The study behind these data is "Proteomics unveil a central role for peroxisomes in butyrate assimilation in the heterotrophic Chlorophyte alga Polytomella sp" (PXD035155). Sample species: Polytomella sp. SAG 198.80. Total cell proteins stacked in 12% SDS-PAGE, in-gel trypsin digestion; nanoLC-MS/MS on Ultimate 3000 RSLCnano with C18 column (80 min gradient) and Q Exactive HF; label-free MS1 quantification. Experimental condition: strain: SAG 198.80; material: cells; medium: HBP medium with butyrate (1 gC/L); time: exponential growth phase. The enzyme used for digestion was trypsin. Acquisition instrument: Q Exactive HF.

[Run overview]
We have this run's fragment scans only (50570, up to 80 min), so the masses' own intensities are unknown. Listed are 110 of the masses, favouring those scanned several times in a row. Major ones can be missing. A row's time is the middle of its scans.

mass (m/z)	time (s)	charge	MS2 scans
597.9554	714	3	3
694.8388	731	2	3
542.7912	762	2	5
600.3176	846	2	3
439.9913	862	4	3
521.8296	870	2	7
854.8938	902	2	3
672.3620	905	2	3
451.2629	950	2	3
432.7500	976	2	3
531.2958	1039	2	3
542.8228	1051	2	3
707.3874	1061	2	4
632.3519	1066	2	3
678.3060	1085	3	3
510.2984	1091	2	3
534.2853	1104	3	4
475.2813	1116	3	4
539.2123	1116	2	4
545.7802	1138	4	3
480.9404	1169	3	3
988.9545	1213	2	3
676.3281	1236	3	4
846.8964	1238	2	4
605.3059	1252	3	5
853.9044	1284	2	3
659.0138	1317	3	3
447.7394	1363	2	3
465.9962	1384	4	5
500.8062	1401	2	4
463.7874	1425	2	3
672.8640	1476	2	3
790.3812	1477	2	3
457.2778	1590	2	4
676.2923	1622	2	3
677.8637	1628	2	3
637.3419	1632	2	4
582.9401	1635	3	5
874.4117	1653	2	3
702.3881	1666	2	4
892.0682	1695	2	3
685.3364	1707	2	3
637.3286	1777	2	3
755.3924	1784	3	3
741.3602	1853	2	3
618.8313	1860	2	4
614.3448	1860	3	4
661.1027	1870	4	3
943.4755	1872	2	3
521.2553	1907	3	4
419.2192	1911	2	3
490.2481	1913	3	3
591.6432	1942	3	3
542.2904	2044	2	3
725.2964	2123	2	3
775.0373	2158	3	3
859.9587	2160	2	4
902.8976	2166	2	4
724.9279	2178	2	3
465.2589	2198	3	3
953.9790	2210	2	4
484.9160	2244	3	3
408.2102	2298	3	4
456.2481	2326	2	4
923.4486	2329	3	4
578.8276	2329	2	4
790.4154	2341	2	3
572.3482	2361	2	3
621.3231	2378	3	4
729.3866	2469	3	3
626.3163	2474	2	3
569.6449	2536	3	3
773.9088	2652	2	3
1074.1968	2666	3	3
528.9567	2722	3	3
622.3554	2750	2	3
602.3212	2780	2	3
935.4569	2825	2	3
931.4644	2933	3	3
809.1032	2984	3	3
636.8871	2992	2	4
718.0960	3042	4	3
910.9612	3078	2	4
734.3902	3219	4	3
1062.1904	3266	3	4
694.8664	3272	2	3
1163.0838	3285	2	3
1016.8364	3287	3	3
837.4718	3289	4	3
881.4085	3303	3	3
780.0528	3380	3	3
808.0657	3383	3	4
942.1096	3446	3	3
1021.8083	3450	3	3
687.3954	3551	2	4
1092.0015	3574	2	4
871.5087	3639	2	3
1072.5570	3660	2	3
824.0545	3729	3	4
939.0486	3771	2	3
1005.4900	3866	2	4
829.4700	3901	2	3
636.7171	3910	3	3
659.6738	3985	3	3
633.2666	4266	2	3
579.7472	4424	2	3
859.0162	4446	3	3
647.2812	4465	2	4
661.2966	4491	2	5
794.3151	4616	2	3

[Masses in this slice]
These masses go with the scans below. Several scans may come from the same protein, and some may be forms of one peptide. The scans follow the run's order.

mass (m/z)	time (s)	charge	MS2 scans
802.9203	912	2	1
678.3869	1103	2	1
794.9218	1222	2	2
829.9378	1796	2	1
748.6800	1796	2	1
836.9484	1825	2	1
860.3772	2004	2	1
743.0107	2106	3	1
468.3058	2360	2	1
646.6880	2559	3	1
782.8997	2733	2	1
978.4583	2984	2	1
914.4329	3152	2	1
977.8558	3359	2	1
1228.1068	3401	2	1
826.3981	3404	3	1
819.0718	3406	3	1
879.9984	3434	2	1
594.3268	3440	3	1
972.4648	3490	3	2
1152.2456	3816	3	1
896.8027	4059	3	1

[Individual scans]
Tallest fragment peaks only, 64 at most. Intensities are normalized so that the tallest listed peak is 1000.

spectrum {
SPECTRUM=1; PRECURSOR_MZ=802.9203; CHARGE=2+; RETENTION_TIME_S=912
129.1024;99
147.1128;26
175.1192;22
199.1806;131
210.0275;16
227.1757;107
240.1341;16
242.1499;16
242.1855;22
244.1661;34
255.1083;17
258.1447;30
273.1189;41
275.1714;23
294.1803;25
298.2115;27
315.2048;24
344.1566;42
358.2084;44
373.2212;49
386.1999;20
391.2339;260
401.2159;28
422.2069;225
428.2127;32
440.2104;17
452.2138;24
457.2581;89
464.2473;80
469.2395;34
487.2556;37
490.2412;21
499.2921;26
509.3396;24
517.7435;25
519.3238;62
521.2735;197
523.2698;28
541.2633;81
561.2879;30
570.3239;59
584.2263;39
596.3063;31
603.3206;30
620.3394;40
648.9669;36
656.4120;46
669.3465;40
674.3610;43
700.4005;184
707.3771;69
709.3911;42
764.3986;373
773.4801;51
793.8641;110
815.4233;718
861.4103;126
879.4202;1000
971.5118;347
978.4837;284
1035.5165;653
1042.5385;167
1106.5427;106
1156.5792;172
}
Proposed peptide: LIASNAGVN[Deamidated]GSVVM[Oxidation]QK, probability 0.99
Source protein: Uncharacterized protein (PPAR00522_LOCUS17685, A0A7S0VJG3, Polytomella parva)
What each peak is: 147.1128 [y1], 275.1714 [y2], 422.2069 [y3], 521.2735 [y4], 620.3394 [y5], 707.3771 [y6], 764.3986 [y7], 879.4202 [y8], 440.2104 [y8²⁺], 978.4837 [y9], 1035.5165 [y10], 1106.5427 [y11], 227.1757 [b2], 298.2115 [b3], 499.2921 [b5], 570.3239 [b6], 129.1024 [y1-H2O], 258.1447 [y2-NH3], 358.2084 [y3-CH4SO], 603.3206 [y5-NH3], 700.4005 [y7-CH4SO], 815.4233 [y8-CH4SO], 861.4103 [y8-H2O], 971.5118 [y10-CH4SO], 709.3911 [b8-NH3], 199.1806 [a2], 255.1083 [internal ASN-H2O], 273.1189 [internal ASN], 344.1566 [internal ASNA], 386.1999 [internal IASN]

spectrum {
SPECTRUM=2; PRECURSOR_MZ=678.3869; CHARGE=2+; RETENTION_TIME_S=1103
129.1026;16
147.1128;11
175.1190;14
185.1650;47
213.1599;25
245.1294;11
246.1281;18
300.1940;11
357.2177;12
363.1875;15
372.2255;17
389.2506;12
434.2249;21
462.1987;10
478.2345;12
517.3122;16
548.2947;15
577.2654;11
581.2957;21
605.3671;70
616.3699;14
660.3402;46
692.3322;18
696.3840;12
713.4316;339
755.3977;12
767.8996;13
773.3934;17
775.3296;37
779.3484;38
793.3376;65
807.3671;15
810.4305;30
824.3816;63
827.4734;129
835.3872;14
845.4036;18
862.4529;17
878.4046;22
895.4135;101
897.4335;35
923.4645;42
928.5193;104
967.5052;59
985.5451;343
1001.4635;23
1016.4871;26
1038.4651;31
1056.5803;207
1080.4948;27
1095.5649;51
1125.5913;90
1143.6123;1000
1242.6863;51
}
Proposed peptide: IVSAGTNPVQLTR, probability 0.99
Source protein: Uncharacterized protein (PPAR00522_LOCUS17685, A0A7S0VJG3, Polytomella parva)
What each peak is: 175.1190 [y1], 389.2506 [y3], 517.3122 [y4], 616.3699 [y5], 713.4316 [y6], 357.2177 [y6²⁺], 827.4734 [y7], 928.5193 [y8], 985.5451 [y9], 1056.5803 [y10], 1143.6123 [y11], 1242.6863 [y12], 213.1599 [b2], 300.1940 [b3], 372.2255 [y3-NH3], 1125.5913 [y11-H2O], 185.1650 [a2]

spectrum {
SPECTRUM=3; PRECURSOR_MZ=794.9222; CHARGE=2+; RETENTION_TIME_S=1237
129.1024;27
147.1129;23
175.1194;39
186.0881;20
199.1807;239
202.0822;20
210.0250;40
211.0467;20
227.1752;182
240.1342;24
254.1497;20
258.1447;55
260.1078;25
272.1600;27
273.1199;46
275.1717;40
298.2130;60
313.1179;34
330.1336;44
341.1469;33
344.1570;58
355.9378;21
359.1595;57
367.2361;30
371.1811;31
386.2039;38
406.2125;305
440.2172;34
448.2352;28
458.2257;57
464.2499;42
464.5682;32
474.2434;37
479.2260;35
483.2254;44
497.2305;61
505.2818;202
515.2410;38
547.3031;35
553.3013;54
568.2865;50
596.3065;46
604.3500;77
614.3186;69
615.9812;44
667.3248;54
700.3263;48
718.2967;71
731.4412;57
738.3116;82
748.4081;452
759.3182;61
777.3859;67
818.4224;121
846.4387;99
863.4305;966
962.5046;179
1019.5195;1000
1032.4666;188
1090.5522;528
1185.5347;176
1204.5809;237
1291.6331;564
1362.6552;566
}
Compared with scan 1, the neutral mass is about 16.00 Da lighter. Recurring here: that scan's b2, b3, y1 and y2. Moved by the same mass: that scan's y3 to 406.2125, y4 to 505.2818, y5 to 604.3500, y7 to 748.4081, y8 to 863.4305.
Proposed peptide: LIASNAGVN[Deamidated]GSVVMQK, probability 0.99
Source protein: Uncharacterized protein (PPAR00522_LOCUS17685, A0A7S0VJG3, Polytomella parva)
What each peak is: 147.1129 [y1], 275.1717 [y2], 406.2125 [y3], 505.2818 [y4], 604.3500 [y5], 748.4081 [y7], 863.4305 [y8], 962.5046 [y9], 1019.5195 [y10], 1090.5522 [y11], 1291.6331 [y13], 227.1752 [b2], 298.2130 [b3], 129.1024 [y1-H2O], 258.1447 [y2-NH3], 367.2361 [b4-H2O], 553.3013 [b6-NH3], 199.1807 [a2], 186.0881 [internal NA], 202.0822 [internal SN], 254.1497 [internal IAS-H2O], 260.1078 [internal MQ], 272.1600 [internal IAS], 273.1199 [internal ASN], 344.1570 [internal ASNA], 359.1595 [internal VN[Deamidated]GS], 386.2039 [internal IASN]

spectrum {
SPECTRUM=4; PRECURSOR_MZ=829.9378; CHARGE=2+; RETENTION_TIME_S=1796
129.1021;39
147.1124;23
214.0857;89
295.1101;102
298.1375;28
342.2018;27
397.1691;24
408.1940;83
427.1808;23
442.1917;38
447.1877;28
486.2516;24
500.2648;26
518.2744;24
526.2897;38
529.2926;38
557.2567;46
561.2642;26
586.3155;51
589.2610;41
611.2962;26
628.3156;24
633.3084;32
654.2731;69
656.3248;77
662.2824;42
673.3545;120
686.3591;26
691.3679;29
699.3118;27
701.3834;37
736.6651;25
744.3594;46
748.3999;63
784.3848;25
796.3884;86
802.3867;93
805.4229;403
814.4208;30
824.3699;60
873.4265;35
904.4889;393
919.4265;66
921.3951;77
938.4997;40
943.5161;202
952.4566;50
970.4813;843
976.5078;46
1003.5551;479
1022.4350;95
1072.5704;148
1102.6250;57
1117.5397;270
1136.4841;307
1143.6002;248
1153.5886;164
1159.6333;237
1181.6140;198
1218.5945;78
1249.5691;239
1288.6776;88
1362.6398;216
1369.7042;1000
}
Proposed peptide: AAVEEGVVVGGGC[Carbamidomethyl]TLLK, probability 0.99
Source protein: Uncharacterized protein (PPAR00522_LOCUS17685, A0A7S0VJG3, Polytomella parva)
What each peak is: 147.1124 [y1], 691.3679 [y6], 748.3999 [y7], 805.4229 [y8], 904.4889 [y9], 1003.5551 [y10], 1102.6250 [y11], 1159.6333 [y12], 1288.6776 [y13], 557.2567 [b6], 656.3248 [b7], 129.1021 [y1-H2O]

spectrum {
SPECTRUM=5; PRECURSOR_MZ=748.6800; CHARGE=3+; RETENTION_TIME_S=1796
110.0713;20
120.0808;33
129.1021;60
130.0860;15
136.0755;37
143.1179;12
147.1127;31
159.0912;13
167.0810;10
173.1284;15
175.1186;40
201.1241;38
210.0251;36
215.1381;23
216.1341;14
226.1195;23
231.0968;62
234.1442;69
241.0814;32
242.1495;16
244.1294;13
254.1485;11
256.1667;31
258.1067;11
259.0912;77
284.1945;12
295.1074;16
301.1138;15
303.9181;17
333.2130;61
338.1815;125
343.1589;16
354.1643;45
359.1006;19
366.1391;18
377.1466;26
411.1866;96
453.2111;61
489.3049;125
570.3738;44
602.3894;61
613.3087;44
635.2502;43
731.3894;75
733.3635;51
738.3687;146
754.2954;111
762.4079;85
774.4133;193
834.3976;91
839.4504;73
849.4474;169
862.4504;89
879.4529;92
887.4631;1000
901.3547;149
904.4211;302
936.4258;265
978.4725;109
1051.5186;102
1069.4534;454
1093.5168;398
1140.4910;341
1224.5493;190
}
Proposed peptide: EELGM[Oxidation]SLDKMDESC[Carbamidomethyl]LGVVSK with an M+1 precursor, probability 0.98
Source protein: Uncharacterized protein (PPAR00522_LOCUS17685, A0A7S0VJG3, Polytomella parva)
What each peak is: 147.1127 [y1], 234.1442 [y2], 333.2130 [y3], 489.3049 [y5], 602.3894 [y6], 762.4079 [y7], 849.4474 [y8], 1093.5168 [y10], 1224.5493 [y11], 834.3976 [y15²⁺], 936.4258 [y17²⁺], 259.0912 [b2], 129.1021 [y1-H2O], 130.0860 [y1-NH3], 216.1341 [y2-H2O], 241.0814 [b2-H2O], 354.1643 [b3-H2O], 411.1866 [b4-H2O], 231.0968 [a2], 256.1667 [internal GVV]

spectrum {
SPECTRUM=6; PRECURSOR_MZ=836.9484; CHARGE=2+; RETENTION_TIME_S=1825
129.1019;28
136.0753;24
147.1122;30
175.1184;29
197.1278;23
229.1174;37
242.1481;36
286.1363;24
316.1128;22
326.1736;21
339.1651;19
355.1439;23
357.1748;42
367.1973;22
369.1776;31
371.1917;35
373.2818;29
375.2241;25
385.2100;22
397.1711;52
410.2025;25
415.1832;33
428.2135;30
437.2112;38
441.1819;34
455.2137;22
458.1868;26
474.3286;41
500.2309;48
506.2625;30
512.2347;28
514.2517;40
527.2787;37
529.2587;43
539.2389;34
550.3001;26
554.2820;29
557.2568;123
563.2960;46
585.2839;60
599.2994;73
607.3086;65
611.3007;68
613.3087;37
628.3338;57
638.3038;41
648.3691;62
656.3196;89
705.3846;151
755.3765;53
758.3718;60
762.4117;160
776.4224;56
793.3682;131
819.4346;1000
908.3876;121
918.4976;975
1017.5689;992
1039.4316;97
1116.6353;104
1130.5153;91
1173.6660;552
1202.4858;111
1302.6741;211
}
Compared with scan 4, the neutral mass is about 14.02 Da heavier. The peaks in common include scan 4's b6, b7 and y1. Moved by the same mass: scan 4's y6 to 705.3846, y7 to 762.4117, y8 to 819.4346, y9 to 918.4976, y10 to 1017.5689.
Proposed peptide: AAVEEGVVVGGGC[Propionamide]TLLK, probability 0.90
Source protein: Uncharacterized protein (PPAR00522_LOCUS17685, A0A7S0VJG3, Polytomella parva)
What each peak is: 147.1122 [y1], 373.2818 [y3], 474.3286 [y4], 648.3691 [y5], 705.3846 [y6], 762.4117 [y7], 819.4346 [y8], 918.4976 [y9], 1017.5689 [y10], 1116.6353 [y11], 1173.6660 [y12], 242.1481 [b3], 371.1917 [b4], 500.2309 [b5], 557.2568 [b6], 656.3196 [b7], 755.3765 [b8], 129.1019 [y1-H2O], 550.3001 [y11-NH3²⁺], 539.2389 [b6-H2O], 638.3038 [b7-H2O], 529.2587 [a6], 229.1174 [internal VE], 286.1363 [internal EGV], 316.1128 [internal EEG]

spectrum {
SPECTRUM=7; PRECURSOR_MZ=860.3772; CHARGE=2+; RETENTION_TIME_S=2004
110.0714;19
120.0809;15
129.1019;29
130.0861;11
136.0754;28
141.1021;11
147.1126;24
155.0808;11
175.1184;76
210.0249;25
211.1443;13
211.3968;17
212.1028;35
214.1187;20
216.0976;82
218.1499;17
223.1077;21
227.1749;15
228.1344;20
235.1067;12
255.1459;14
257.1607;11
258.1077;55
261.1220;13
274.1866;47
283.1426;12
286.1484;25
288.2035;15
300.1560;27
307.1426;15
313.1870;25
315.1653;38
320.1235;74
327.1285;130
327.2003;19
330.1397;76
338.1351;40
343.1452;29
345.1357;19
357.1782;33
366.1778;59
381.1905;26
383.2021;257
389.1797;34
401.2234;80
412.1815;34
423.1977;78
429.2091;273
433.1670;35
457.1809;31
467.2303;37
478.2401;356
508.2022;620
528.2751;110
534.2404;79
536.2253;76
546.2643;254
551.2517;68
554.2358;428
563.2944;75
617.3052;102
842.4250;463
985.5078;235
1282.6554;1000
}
Proposed peptide: NTNVVMPGGPGGMPGGDY, probability 0.90
Source protein: Uncharacterized protein (PPAR00522_LOCUS17685, A0A7S0VJG3, Polytomella parva)
What each peak is: 508.2022 [y5], 216.0976 [b2], 330.1397 [b3], 429.2091 [b4], 528.2751 [b5], 412.1815 [b4-NH3], 212.1028 [internal PGG], 313.1870 [internal NVV], 315.1653 [internal TNV], 327.1285 [internal PGGD], 343.1452 [internal MPGG], 366.1778 [internal PGGPG], 423.1977 [internal PGGPGG], 136.0754 [Imm-Y]

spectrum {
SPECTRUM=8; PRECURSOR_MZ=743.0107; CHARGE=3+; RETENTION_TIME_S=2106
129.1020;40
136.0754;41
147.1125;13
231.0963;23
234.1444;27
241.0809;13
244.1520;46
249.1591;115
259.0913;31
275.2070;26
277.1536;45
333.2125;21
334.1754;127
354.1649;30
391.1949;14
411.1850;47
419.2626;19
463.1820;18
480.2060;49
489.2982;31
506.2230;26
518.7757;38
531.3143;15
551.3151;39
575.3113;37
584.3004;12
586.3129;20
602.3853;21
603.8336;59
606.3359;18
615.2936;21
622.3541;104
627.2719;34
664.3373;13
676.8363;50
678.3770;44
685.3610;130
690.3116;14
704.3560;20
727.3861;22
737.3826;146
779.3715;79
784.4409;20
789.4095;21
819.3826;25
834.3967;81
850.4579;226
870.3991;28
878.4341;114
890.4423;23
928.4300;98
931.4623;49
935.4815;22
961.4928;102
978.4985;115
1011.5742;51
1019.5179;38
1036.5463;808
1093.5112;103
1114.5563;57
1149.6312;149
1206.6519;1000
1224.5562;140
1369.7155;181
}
Proposed peptide: EELGMSLDKMDESC[Carbamidomethyl]LGVVSK, probability 0.99
Source protein: Uncharacterized protein (PPAR00522_LOCUS17685, A0A7S0VJG3, Polytomella parva)
What each peak is: 147.1125 [y1], 234.1444 [y2], 333.2125 [y3], 489.2982 [y5], 602.3853 [y6], 978.4985 [y9], 1093.5112 [y10], 1224.5562 [y11], 834.3967 [y15²⁺], 928.4300 [y17²⁺], 259.0913 [b2], 129.1020 [y1-H2O], 241.0809 [b2-H2O], 354.1649 [b3-H2O], 411.1850 [b4-H2O], 231.0963 [a2]

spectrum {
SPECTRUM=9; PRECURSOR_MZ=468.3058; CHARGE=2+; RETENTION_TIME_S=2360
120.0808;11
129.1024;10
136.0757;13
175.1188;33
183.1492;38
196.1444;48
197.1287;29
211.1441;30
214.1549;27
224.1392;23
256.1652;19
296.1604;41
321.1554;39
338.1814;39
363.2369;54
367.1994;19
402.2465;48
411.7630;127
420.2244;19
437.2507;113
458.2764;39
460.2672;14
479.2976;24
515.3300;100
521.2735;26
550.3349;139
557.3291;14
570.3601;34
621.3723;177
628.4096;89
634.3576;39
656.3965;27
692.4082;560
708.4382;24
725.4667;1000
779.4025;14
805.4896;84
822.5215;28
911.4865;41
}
Proposed peptide: LPPLLGLGR, probability 0.99
Source protein: Uncharacterized protein (PPAR00522_LOCUS19478, A0A7S0VFV0, Polytomella parva)
What each peak is: 175.1188 [y1], 402.2465 [y4], 515.3300 [y5], 628.4096 [y6], 725.4667 [y7], 363.2369 [y7²⁺], 822.5215 [y8], 411.7630 [y8²⁺], 211.1441 [b2], 708.4382 [y7-NH3], 805.4896 [y8-NH3], 183.1492 [a2]

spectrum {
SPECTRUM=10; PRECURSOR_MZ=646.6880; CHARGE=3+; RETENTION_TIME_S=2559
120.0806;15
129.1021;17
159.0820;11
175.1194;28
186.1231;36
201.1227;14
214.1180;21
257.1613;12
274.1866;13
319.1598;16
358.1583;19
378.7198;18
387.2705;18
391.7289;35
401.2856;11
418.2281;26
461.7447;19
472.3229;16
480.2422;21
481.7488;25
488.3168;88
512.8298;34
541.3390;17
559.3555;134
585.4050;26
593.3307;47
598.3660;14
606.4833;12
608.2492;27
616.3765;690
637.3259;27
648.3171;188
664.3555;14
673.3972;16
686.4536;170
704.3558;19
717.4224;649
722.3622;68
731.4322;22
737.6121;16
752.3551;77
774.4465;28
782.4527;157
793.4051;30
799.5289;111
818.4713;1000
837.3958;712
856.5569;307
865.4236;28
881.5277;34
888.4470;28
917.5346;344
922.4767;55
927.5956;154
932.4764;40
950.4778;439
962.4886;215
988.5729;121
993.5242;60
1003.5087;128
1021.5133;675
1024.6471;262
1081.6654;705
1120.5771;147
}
Proposed peptide: KTSYLEDIAVTTGATLVR, probability 0.99
Source protein: Uncharacterized protein (PPAR00522_LOCUS17685, A0A7S0VJG3, Polytomella parva)
What each peak is: 175.1194 [y1], 274.1866 [y2], 387.2705 [y3], 488.3168 [y4], 559.3555 [y5], 616.3765 [y6], 717.4224 [y7], 818.4713 [y8], 917.5346 [y9], 988.5729 [y10], 480.2422 [b4], 593.3307 [b5], 722.3622 [b6], 837.3958 [b7], 950.4778 [b8], 1021.5133 [b9], 1120.5771 [b10], 257.1613 [y2-NH3], 541.3390 [y5-H2O], 598.3660 [y6-H2O], 664.3555 [y13-H2O²⁺], 704.3558 [b6-H2O], 932.4764 [b8-H2O], 1003.5087 [b9-H2O], 993.5242 [a9], 201.1227 [internal VT], 358.1583 [internal LED]

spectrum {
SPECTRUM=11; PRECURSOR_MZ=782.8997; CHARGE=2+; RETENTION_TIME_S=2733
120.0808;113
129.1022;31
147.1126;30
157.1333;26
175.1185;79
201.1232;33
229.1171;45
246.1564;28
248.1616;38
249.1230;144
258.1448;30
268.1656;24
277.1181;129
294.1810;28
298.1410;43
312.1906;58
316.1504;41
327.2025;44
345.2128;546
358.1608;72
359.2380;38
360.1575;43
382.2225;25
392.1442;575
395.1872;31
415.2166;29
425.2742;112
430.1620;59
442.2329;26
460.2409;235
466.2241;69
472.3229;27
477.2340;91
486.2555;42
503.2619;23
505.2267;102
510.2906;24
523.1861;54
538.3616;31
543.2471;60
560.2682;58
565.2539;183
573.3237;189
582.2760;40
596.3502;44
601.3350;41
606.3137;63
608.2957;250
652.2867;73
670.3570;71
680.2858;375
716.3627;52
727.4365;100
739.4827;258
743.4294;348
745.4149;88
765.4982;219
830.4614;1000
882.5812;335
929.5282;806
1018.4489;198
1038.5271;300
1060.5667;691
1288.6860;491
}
Proposed peptide: FEDLMVSGIIDPTK, probability 0.99
Source protein: Uncharacterized protein (PPAR00522_LOCUS17685, A0A7S0VJG3, Polytomella parva)
What each peak is: 147.1126 [y1], 248.1616 [y2], 345.2128 [y3], 460.2409 [y4], 573.3237 [y5], 743.4294 [y7], 830.4614 [y8], 929.5282 [y9], 1060.5667 [y10], 1288.6860 [y12], 277.1181 [b2], 392.1442 [b3], 505.2267 [b4], 129.1022 [y1-H2O], 327.2025 [y3-H2O], 442.2329 [y4-H2O], 249.1230 [a2], 477.2340 [a4], 201.1232 [internal DL-CO], 229.1171 [internal DL], 258.1448 [internal SGI], 358.1608 [internal EDL], 360.1575 [internal DLM], 120.0808 [Imm-F]
Probably mixed in: DTVVLPGVDGYFGVK, 2+, precursor 783.41. Ions: 316.1504 [b3], 415.2166 [b4], 670.3570 [y6], 1038.5271 [y10]

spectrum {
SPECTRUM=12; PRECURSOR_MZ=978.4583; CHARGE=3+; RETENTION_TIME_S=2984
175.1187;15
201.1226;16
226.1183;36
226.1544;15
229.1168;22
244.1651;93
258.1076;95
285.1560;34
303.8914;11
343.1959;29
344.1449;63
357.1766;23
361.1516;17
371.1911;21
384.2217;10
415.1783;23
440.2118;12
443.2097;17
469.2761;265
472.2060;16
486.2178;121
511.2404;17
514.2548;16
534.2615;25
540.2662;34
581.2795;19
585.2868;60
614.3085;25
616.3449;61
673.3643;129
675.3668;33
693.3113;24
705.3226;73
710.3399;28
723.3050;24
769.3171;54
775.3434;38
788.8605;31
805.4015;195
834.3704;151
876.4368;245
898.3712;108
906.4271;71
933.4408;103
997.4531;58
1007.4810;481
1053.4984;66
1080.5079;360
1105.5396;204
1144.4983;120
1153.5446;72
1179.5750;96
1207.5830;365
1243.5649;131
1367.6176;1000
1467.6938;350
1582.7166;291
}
Proposed peptide: QGVVTMEESKTAEDALVFVEGM[Oxidation]QFDR with an M+1 precursor, probability 0.90
Source protein: Uncharacterized protein (PPAR00522_LOCUS17685, A0A7S0VJG3, Polytomella parva)
What each peak is: 175.1187 [y1], 769.3171 [y6], 898.3712 [y7], 997.4531 [y8], 1144.4983 [y9], 1243.5649 [y10], 285.1560 [b3], 384.2217 [b4], 788.8605 [b15²⁺], 834.3704 [y7-CH4SO], 933.4408 [y8-CH4SO], 1080.5079 [y9-CH4SO], 1179.5750 [y10-CH4SO]

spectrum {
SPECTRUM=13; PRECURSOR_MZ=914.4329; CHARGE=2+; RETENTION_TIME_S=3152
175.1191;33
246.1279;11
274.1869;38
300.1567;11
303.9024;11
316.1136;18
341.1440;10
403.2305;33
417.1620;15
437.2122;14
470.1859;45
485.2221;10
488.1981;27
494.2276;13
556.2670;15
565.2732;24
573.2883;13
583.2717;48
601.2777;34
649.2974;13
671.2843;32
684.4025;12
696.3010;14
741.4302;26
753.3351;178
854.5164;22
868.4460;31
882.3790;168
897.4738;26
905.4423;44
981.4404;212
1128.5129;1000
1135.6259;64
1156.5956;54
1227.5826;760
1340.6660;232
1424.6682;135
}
Proposed peptide: TAEDALVFVEGMQFDR, probability 0.99
Source protein: Uncharacterized protein (PPAR00522_LOCUS17685, A0A7S0VJG3, Polytomella parva)
What each peak is: 175.1191 [y1], 437.2122 [y3], 565.2732 [y4], 753.3351 [y6], 882.3790 [y7], 981.4404 [y8], 1128.5129 [y9], 1227.5826 [y10], 1340.6660 [y11], 417.1620 [b4], 488.1981 [b5], 601.2777 [b6], 470.1859 [b5-H2O], 583.2717 [b6-H2O], 573.2883 [a6], 300.1567 [internal DAL], 316.1136 [internal AED]

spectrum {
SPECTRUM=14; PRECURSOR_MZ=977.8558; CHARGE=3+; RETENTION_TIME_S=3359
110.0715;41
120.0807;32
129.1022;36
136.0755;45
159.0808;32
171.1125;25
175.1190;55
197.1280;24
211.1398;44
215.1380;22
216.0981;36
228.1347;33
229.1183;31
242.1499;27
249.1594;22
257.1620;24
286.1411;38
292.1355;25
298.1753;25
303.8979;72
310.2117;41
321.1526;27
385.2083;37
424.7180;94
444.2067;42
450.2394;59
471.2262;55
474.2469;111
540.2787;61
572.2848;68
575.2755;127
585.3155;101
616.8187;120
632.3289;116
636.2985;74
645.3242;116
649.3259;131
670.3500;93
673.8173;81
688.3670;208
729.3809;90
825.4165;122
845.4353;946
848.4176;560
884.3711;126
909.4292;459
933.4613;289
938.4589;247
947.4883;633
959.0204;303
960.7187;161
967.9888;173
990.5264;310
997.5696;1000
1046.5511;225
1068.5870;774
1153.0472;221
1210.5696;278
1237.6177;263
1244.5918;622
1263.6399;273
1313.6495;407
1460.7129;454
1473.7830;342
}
Proposed peptide: HTPELAQAVVDAGAVQYLAPLVINQDAK, probability 0.90
Source protein: Sperm-associated antigen 6 (PPAR00522_LOCUS18693, A0A7S0VEK3, Polytomella parva)
What each peak is: 575.2755 [y5], 688.3670 [y6], 997.5696 [y9], 1068.5870 [y10], 649.3259 [b6], 848.4176 [b8], 424.7180 [b8²⁺], 947.4883 [b9], 474.2469 [b9²⁺], 1046.5511 [b10], 616.8187 [b12²⁺], 645.3242 [b13²⁺], 967.9888 [b19²⁺], 129.1022 [y1-H2O], 444.2067 [y4-NH3], 670.3500 [y6-H2O], 385.2083 [y7-H2O²⁺], 572.2848 [b11-H2O²⁺], 228.1347 [internal GAV], 310.2117 [internal PLV], 110.0715 [Imm-H], 136.0755 [Imm-Y]

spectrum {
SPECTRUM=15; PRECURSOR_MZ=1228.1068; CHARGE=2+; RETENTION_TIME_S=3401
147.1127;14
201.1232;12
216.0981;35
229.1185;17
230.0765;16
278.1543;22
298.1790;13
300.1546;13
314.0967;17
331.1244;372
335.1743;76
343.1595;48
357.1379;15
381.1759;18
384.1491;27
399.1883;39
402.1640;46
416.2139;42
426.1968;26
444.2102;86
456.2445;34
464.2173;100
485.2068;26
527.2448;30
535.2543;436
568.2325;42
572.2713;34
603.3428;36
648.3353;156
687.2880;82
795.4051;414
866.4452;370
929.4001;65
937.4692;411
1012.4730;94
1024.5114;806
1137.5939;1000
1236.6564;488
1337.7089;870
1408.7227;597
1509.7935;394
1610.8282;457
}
Proposed peptide: TNDLAGDGTTTATVLSAAFIAEGMK, probability 0.99
Source protein: Uncharacterized protein (PPAR00522_LOCUS17685, A0A7S0VJG3, Polytomella parva)
What each peak is: 147.1127 [y1], 278.1543 [y2], 335.1743 [y3], 464.2173 [y4], 535.2543 [y5], 648.3353 [y6], 795.4051 [y7], 866.4452 [y8], 937.4692 [y9], 1024.5114 [y10], 1137.5939 [y11], 1236.6564 [y12], 1337.7089 [y13], 1509.7935 [y15], 1610.8282 [y16], 216.0981 [b2], 331.1244 [b3], 444.2102 [b4], 572.2713 [b6], 687.2880 [b7], 314.0967 [b3-NH3], 426.1968 [b4-H2O], 416.2139 [a4], 201.1232 [internal TV], 229.1185 [internal DL], 230.0765 [internal ND], 300.1546 [internal DLA], 343.1595 [internal NDL]

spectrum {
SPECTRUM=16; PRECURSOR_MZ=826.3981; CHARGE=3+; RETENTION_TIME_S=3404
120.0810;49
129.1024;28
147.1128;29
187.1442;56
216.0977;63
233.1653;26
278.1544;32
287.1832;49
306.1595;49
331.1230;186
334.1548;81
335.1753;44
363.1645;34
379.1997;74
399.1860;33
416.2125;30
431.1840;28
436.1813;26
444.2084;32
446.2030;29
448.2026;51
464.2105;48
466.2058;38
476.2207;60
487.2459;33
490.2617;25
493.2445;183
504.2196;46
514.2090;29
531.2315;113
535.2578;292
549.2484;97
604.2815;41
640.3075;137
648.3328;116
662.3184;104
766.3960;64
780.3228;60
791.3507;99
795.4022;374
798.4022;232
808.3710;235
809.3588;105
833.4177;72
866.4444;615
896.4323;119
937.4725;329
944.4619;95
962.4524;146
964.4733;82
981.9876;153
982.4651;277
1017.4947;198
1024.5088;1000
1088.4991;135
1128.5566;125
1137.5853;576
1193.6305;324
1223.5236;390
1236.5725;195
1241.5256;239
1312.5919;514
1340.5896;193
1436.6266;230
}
Relative to scan 15, this peptide measures about 21.97 Da heavier. Shared peaks include scan 15's y4, y5, y6, y7, y8, y9, y10 and y11.
Proposed peptide: TNDLAGDGTTTATVLSAAFIAEGMK + a sodium ion in place of a proton (+21.982 Da) (site open), probability 0.90
Source protein: Uncharacterized protein (PPAR00522_LOCUS17685, A0A7S0VJG3, Polytomella parva)
What each peak is: 147.1128 [y1], 278.1544 [y2], 335.1753 [y3], 464.2105 [y4], 535.2578 [y5], 648.3328 [y6], 795.4022 [y7], 866.4444 [y8], 937.4725 [y9], 1024.5088 [y10], 1137.5853 [y11], 981.9876 [y20²⁺], 1017.4947 [y21²⁺], 216.0977 [b2], 331.1230 [b3], 444.2084 [b4], 1241.5256 [b13], 1340.5896 [b14], 129.1024 [y1-H2O], 446.2030 [y4-H2O], 944.4619 [y19-H2O²⁺], 1223.5236 [b13-H2O], 1436.6266 [b15-NH3], 416.2125 [a4], 1312.5919 [a14], 120.0810 [Imm-F]

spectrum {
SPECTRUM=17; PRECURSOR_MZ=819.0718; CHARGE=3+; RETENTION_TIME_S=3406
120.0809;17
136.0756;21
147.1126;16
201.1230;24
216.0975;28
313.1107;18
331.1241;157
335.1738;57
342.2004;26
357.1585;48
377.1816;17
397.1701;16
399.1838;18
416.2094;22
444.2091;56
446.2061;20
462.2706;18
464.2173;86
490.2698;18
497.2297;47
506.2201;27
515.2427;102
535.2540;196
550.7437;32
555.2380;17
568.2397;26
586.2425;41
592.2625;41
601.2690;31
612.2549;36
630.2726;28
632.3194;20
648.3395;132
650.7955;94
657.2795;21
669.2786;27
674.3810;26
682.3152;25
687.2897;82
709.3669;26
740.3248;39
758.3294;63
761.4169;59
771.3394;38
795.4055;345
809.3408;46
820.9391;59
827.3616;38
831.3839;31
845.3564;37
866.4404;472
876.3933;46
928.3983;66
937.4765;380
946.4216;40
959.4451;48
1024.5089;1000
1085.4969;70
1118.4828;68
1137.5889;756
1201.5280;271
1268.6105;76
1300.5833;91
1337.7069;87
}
The same neutral mass as scan 15, at another charge and at about the same time. Recurring here: that scan's y5, y6, y7, y8, y9, y10, y11 and y13.
Proposed peptide: TNDLAGDGTTTATVLSAAFIAEGMK, probability 0.99
Source protein: Uncharacterized protein (PPAR00522_LOCUS17685, A0A7S0VJG3, Polytomella parva)
What each peak is: 147.1126 [y1], 335.1738 [y3], 464.2173 [y4], 535.2540 [y5], 648.3395 [y6], 795.4055 [y7], 866.4404 [y8], 937.4765 [y9], 1024.5089 [y10], 1137.5889 [y11], 1337.7069 [y13], 216.0975 [b2], 331.1241 [b3], 444.2091 [b4], 515.2427 [b5], 687.2897 [b7], 845.3564 [b9], 946.4216 [b10], 1118.4828 [b12], 446.2061 [y4-H2O], 313.1107 [b3-H2O], 497.2297 [b5-H2O], 555.2380 [b6-NH3], 669.2786 [b7-H2O], 827.3616 [b9-H2O], 928.3983 [b10-H2O], 1201.5280 [b13-H2O], 1300.5833 [b14-H2O], 416.2094 [a4], 201.1230 [internal TV], 377.1816 [internal SAAF], 120.0809 [Imm-F]

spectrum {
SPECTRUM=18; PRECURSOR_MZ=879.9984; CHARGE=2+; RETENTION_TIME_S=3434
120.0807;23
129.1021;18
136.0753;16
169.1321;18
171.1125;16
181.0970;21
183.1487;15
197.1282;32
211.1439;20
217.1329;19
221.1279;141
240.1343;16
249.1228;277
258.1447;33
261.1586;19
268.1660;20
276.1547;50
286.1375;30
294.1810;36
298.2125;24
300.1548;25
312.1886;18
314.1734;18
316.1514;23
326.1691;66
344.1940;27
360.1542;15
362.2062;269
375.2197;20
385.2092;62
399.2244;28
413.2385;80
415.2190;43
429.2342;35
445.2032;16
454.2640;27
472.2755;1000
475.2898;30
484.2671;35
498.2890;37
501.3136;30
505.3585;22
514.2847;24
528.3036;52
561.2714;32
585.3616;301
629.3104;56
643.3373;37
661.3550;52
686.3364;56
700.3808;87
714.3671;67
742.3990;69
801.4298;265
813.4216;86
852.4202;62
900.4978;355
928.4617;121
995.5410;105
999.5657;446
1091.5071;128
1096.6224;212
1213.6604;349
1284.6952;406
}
Proposed peptide: TFLLADVVVTDIPVEK, probability 0.99
Source protein: Uncharacterized protein (PPAR00522_LOCUS17685, A0A7S0VJG3, Polytomella parva)
What each peak is: 276.1547 [y2], 375.2197 [y3], 472.2755 [y4], 585.3616 [y5], 700.3808 [y6], 801.4298 [y7], 900.4978 [y8], 999.5657 [y9], 1213.6604 [y11], 1284.6952 [y12], 249.1228 [b2], 362.2062 [b3], 475.2898 [b4], 661.3550 [b6], 129.1021 [y1-H2O], 258.1447 [y2-H2O], 454.2640 [y4-H2O], 344.1940 [b3-H2O], 643.3373 [b6-H2O], 742.3990 [b7-H2O], 221.1279 [a2], 169.1321 [internal PV-CO], 183.1487 [internal IP-CO], 197.1282 [internal PV], 211.1439 [internal IP], 261.1586 [internal FL], 286.1375 [internal ADV], 298.2125 [internal LLA], 300.1548 [internal LAD], 316.1514 [internal VTD], 326.1691 [internal DIP], 385.2092 [internal ADVV], 399.2244 [internal LADV], 413.2385 [internal LLAD], 415.2190 [internal VVTD], 429.2342 [internal VTDI], 120.0807 [Imm-F]

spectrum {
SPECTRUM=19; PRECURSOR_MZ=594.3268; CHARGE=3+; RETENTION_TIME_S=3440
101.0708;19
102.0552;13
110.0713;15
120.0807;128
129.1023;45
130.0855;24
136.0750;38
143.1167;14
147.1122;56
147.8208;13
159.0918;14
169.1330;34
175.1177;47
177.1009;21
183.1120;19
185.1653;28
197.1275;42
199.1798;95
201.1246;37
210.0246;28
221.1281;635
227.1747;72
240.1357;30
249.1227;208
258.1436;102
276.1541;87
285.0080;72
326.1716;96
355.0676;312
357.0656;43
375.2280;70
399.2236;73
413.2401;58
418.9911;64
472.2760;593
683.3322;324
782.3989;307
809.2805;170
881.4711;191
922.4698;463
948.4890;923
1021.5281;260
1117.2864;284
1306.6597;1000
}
Compared with scan 18, the neutral mass is about 21.98 Da heavier. Recurring here: scan 18's b2, y2, y3 and y4. Moved by the same mass: scan 18's b6 to 683.3322.
Proposed peptide: TFLLADVVVTDIPVEK, carrying a sodium ion in place of a proton (+21.982 Da) at an undetermined site, probability 0.90
Source protein: Uncharacterized protein (PPAR00522_LOCUS17685, A0A7S0VJG3, Polytomella parva)
What each peak is: 147.1122 [y1], 276.1541 [y2], 375.2280 [y3], 472.2760 [y4], 249.1227 [b2], 683.3322 [b6], 782.3989 [b7], 881.4711 [b8], 129.1023 [y1-H2O], 130.0855 [y1-NH3], 258.1436 [y2-H2O], 221.1281 [a2], 326.1716 [internal DIP], 102.0552 [Imm-E], 120.0807 [Imm-F]

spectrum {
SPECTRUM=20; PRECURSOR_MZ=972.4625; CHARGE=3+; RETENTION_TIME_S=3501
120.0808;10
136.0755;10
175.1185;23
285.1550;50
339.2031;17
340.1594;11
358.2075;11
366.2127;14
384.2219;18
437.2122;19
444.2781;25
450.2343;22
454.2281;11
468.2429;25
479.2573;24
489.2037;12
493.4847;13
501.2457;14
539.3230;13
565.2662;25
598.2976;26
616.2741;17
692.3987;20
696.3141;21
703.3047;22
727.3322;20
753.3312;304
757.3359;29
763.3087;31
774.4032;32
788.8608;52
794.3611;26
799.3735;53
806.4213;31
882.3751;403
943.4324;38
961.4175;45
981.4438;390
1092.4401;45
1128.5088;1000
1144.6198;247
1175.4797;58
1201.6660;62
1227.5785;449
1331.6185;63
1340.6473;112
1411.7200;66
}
Relative to scan 13, this peptide measures about 1087.51 Da heavier. Shared peaks include that scan's y3, y4, y6, y7, y8, y9, y10 and y11.
Proposed peptide: [Gln->pyro-Glu]-QGVVTM[Oxidation]EESKTAEDALVFVEGMQFDR, probability 0.90
Source protein: Uncharacterized protein (PPAR00522_LOCUS17685, A0A7S0VJG3, Polytomella parva)
What each peak is: 175.1185 [y1], 437.2122 [y3], 565.2662 [y4], 696.3141 [y5], 753.3312 [y6], 882.3751 [y7], 981.4438 [y8], 1128.5088 [y9], 1227.5785 [y10], 1340.6473 [y11], 468.2429 [b5], 450.2343 [b5-H2O], 120.0808 [Imm-F]

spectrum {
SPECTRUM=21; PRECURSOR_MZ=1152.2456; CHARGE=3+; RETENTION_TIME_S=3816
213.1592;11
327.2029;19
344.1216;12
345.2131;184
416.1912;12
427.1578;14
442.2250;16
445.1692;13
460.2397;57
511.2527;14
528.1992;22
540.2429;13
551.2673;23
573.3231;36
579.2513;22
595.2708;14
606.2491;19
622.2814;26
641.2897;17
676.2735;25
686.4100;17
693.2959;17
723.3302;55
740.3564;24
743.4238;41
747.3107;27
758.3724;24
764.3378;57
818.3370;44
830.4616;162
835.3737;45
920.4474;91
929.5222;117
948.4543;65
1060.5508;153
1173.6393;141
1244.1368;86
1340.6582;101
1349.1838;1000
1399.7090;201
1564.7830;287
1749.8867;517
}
Compared with scan 11, this peptide measures about 1889.93 Da heavier. Shared peaks include scan 11's y3, y4, y5, y7, y8, y9 and y10.
Proposed peptide: VLDNNTTPNFGYNAAIGKFEDLMVSGIIDPTK, probability 0.90
Source protein: Uncharacterized protein (PPAR00522_LOCUS17685, A0A7S0VJG3, Polytomella parva)
What each peak is: 345.2131 [y3], 460.2397 [y4], 573.3231 [y5], 686.4100 [y6], 743.4238 [y7], 830.4616 [y8], 929.5222 [y9], 1060.5508 [y10], 1173.6393 [y11], 1564.7830 [y14], 1749.8867 [y16], 1349.1838 [y25²⁺], 1399.7090 [y26²⁺], 213.1592 [b2], 442.2250 [b4], 758.3724 [b7], 327.2029 [y3-H2O], 1340.6582 [y25-NH3²⁺], 740.3564 [b7-H2O], 344.1216 [internal DNN], 416.1912 [internal PNFG], 445.1692 [internal DNNT], 579.2513 [internal PNFGY], 693.2959 [internal PNFGYN]

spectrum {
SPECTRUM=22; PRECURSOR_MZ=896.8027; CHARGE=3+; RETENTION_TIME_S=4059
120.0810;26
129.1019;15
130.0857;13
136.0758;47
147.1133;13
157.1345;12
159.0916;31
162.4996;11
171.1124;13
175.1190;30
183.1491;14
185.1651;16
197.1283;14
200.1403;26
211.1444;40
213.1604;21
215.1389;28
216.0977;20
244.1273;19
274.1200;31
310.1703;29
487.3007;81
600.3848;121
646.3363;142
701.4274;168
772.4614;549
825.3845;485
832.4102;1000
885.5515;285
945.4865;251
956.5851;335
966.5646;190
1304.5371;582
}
Proposed peptide: GNYPLLIM[Oxidation]AEDIEQEALATLVVNR, probability 0.90
Source protein: Uncharacterized protein (PPAR00522_LOCUS17685, A0A7S0VJG3, Polytomella parva)
What each peak is: 175.1190 [y1], 487.3007 [y4], 600.3848 [y5], 701.4274 [y6], 772.4614 [y7], 885.5515 [y8], 956.5851 [y9], 136.0758 [Imm-Y]

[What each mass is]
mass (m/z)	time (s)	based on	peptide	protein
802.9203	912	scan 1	LIASNAGVN[Deamidated]GSVVM[Oxidation]QK	Uncharacterized protein (A0A7S0VJG3)
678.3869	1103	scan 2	IVSAGTNPVQLTR	Uncharacterized protein (A0A7S0VJG3)
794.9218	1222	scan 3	LIASNAGVN[Deamidated]GSVVMQK	Uncharacterized protein (A0A7S0VJG3)
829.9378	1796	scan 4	AAVEEGVVVGGGC[Carbamidomethyl]TLLK	Uncharacterized protein (A0A7S0VJG3)
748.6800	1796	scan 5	EELGM[Oxidation]SLDKMDESC[Carbamidomethyl]LGVVSK with an M+1 precursor	Uncharacterized protein (A0A7S0VJG3)
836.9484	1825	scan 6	AAVEEGVVVGGGC[Propionamide]TLLK	Uncharacterized protein (A0A7S0VJG3)
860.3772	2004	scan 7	NTNVVMPGGPGGMPGGDY	Uncharacterized protein (A0A7S0VJG3)
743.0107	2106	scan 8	EELGMSLDKMDESC[Carbamidomethyl]LGVVSK	Uncharacterized protein (A0A7S0VJG3)
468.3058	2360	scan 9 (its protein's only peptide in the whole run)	LPPLLGLGR	Uncharacterized protein (A0A7S0VFV0) (rests on one peptide)
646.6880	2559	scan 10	KTSYLEDIAVTTGATLVR	Uncharacterized protein (A0A7S0VJG3)
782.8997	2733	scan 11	FEDLMVSGIIDPTK	Uncharacterized protein (A0A7S0VJG3)
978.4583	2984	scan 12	QGVVTMEESKTAEDALVFVEGM[Oxidation]QFDR with an M+1 precursor	Uncharacterized protein (A0A7S0VJG3)
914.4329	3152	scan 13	TAEDALVFVEGMQFDR	Uncharacterized protein (A0A7S0VJG3)
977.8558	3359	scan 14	HTPELAQAVVDAGAVQYLAPLVINQDAK	Sperm-associated antigen 6 (A0A7S0VEK3)
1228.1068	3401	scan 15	TNDLAGDGTTTATVLSAAFIAEGMK	Uncharacterized protein (A0A7S0VJG3)
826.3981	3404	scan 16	TNDLAGDGTTTATVLSAAFIAEGMK with a sodium ion in place of a proton (+21.982 Da) (unlocalised)	Uncharacterized protein (A0A7S0VJG3)
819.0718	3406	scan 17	TNDLAGDGTTTATVLSAAFIAEGMK	Uncharacterized protein (A0A7S0VJG3)
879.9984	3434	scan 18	TFLLADVVVTDIPVEK	Uncharacterized protein (A0A7S0VJG3)
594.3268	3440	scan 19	TFLLADVVVTDIPVEK, carrying a sodium ion in place of a proton (+21.982 Da) at an undetermined site	Uncharacterized protein (A0A7S0VJG3)
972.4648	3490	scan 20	[Gln->pyro-Glu]-QGVVTM[Oxidation]EESKTAEDALVFVEGMQFDR	Uncharacterized protein (A0A7S0VJG3)
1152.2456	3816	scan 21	VLDNNTTPNFGYNAAIGKFEDLMVSGIIDPTK	Uncharacterized protein (A0A7S0VJG3)
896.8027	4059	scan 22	GNYPLLIM[Oxidation]AEDIEQEALATLVVNR	Uncharacterized protein (A0A7S0VJG3)

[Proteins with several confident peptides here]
- Scans 1, 2, 3, 4, 5, 6, 7, 8, 10, 11, 12, 13, 15, 16, 17, 18, 19, 20, 21 and 22: 13 peptides of Uncharacterized protein (PPAR00522_LOCUS17685, A0A7S0VJG3, Polytomella parva). These scans cover residues 116-153, 207-232, 278-301, 320-357, 440-456, 490-537 and 552-585 of its 585 residues.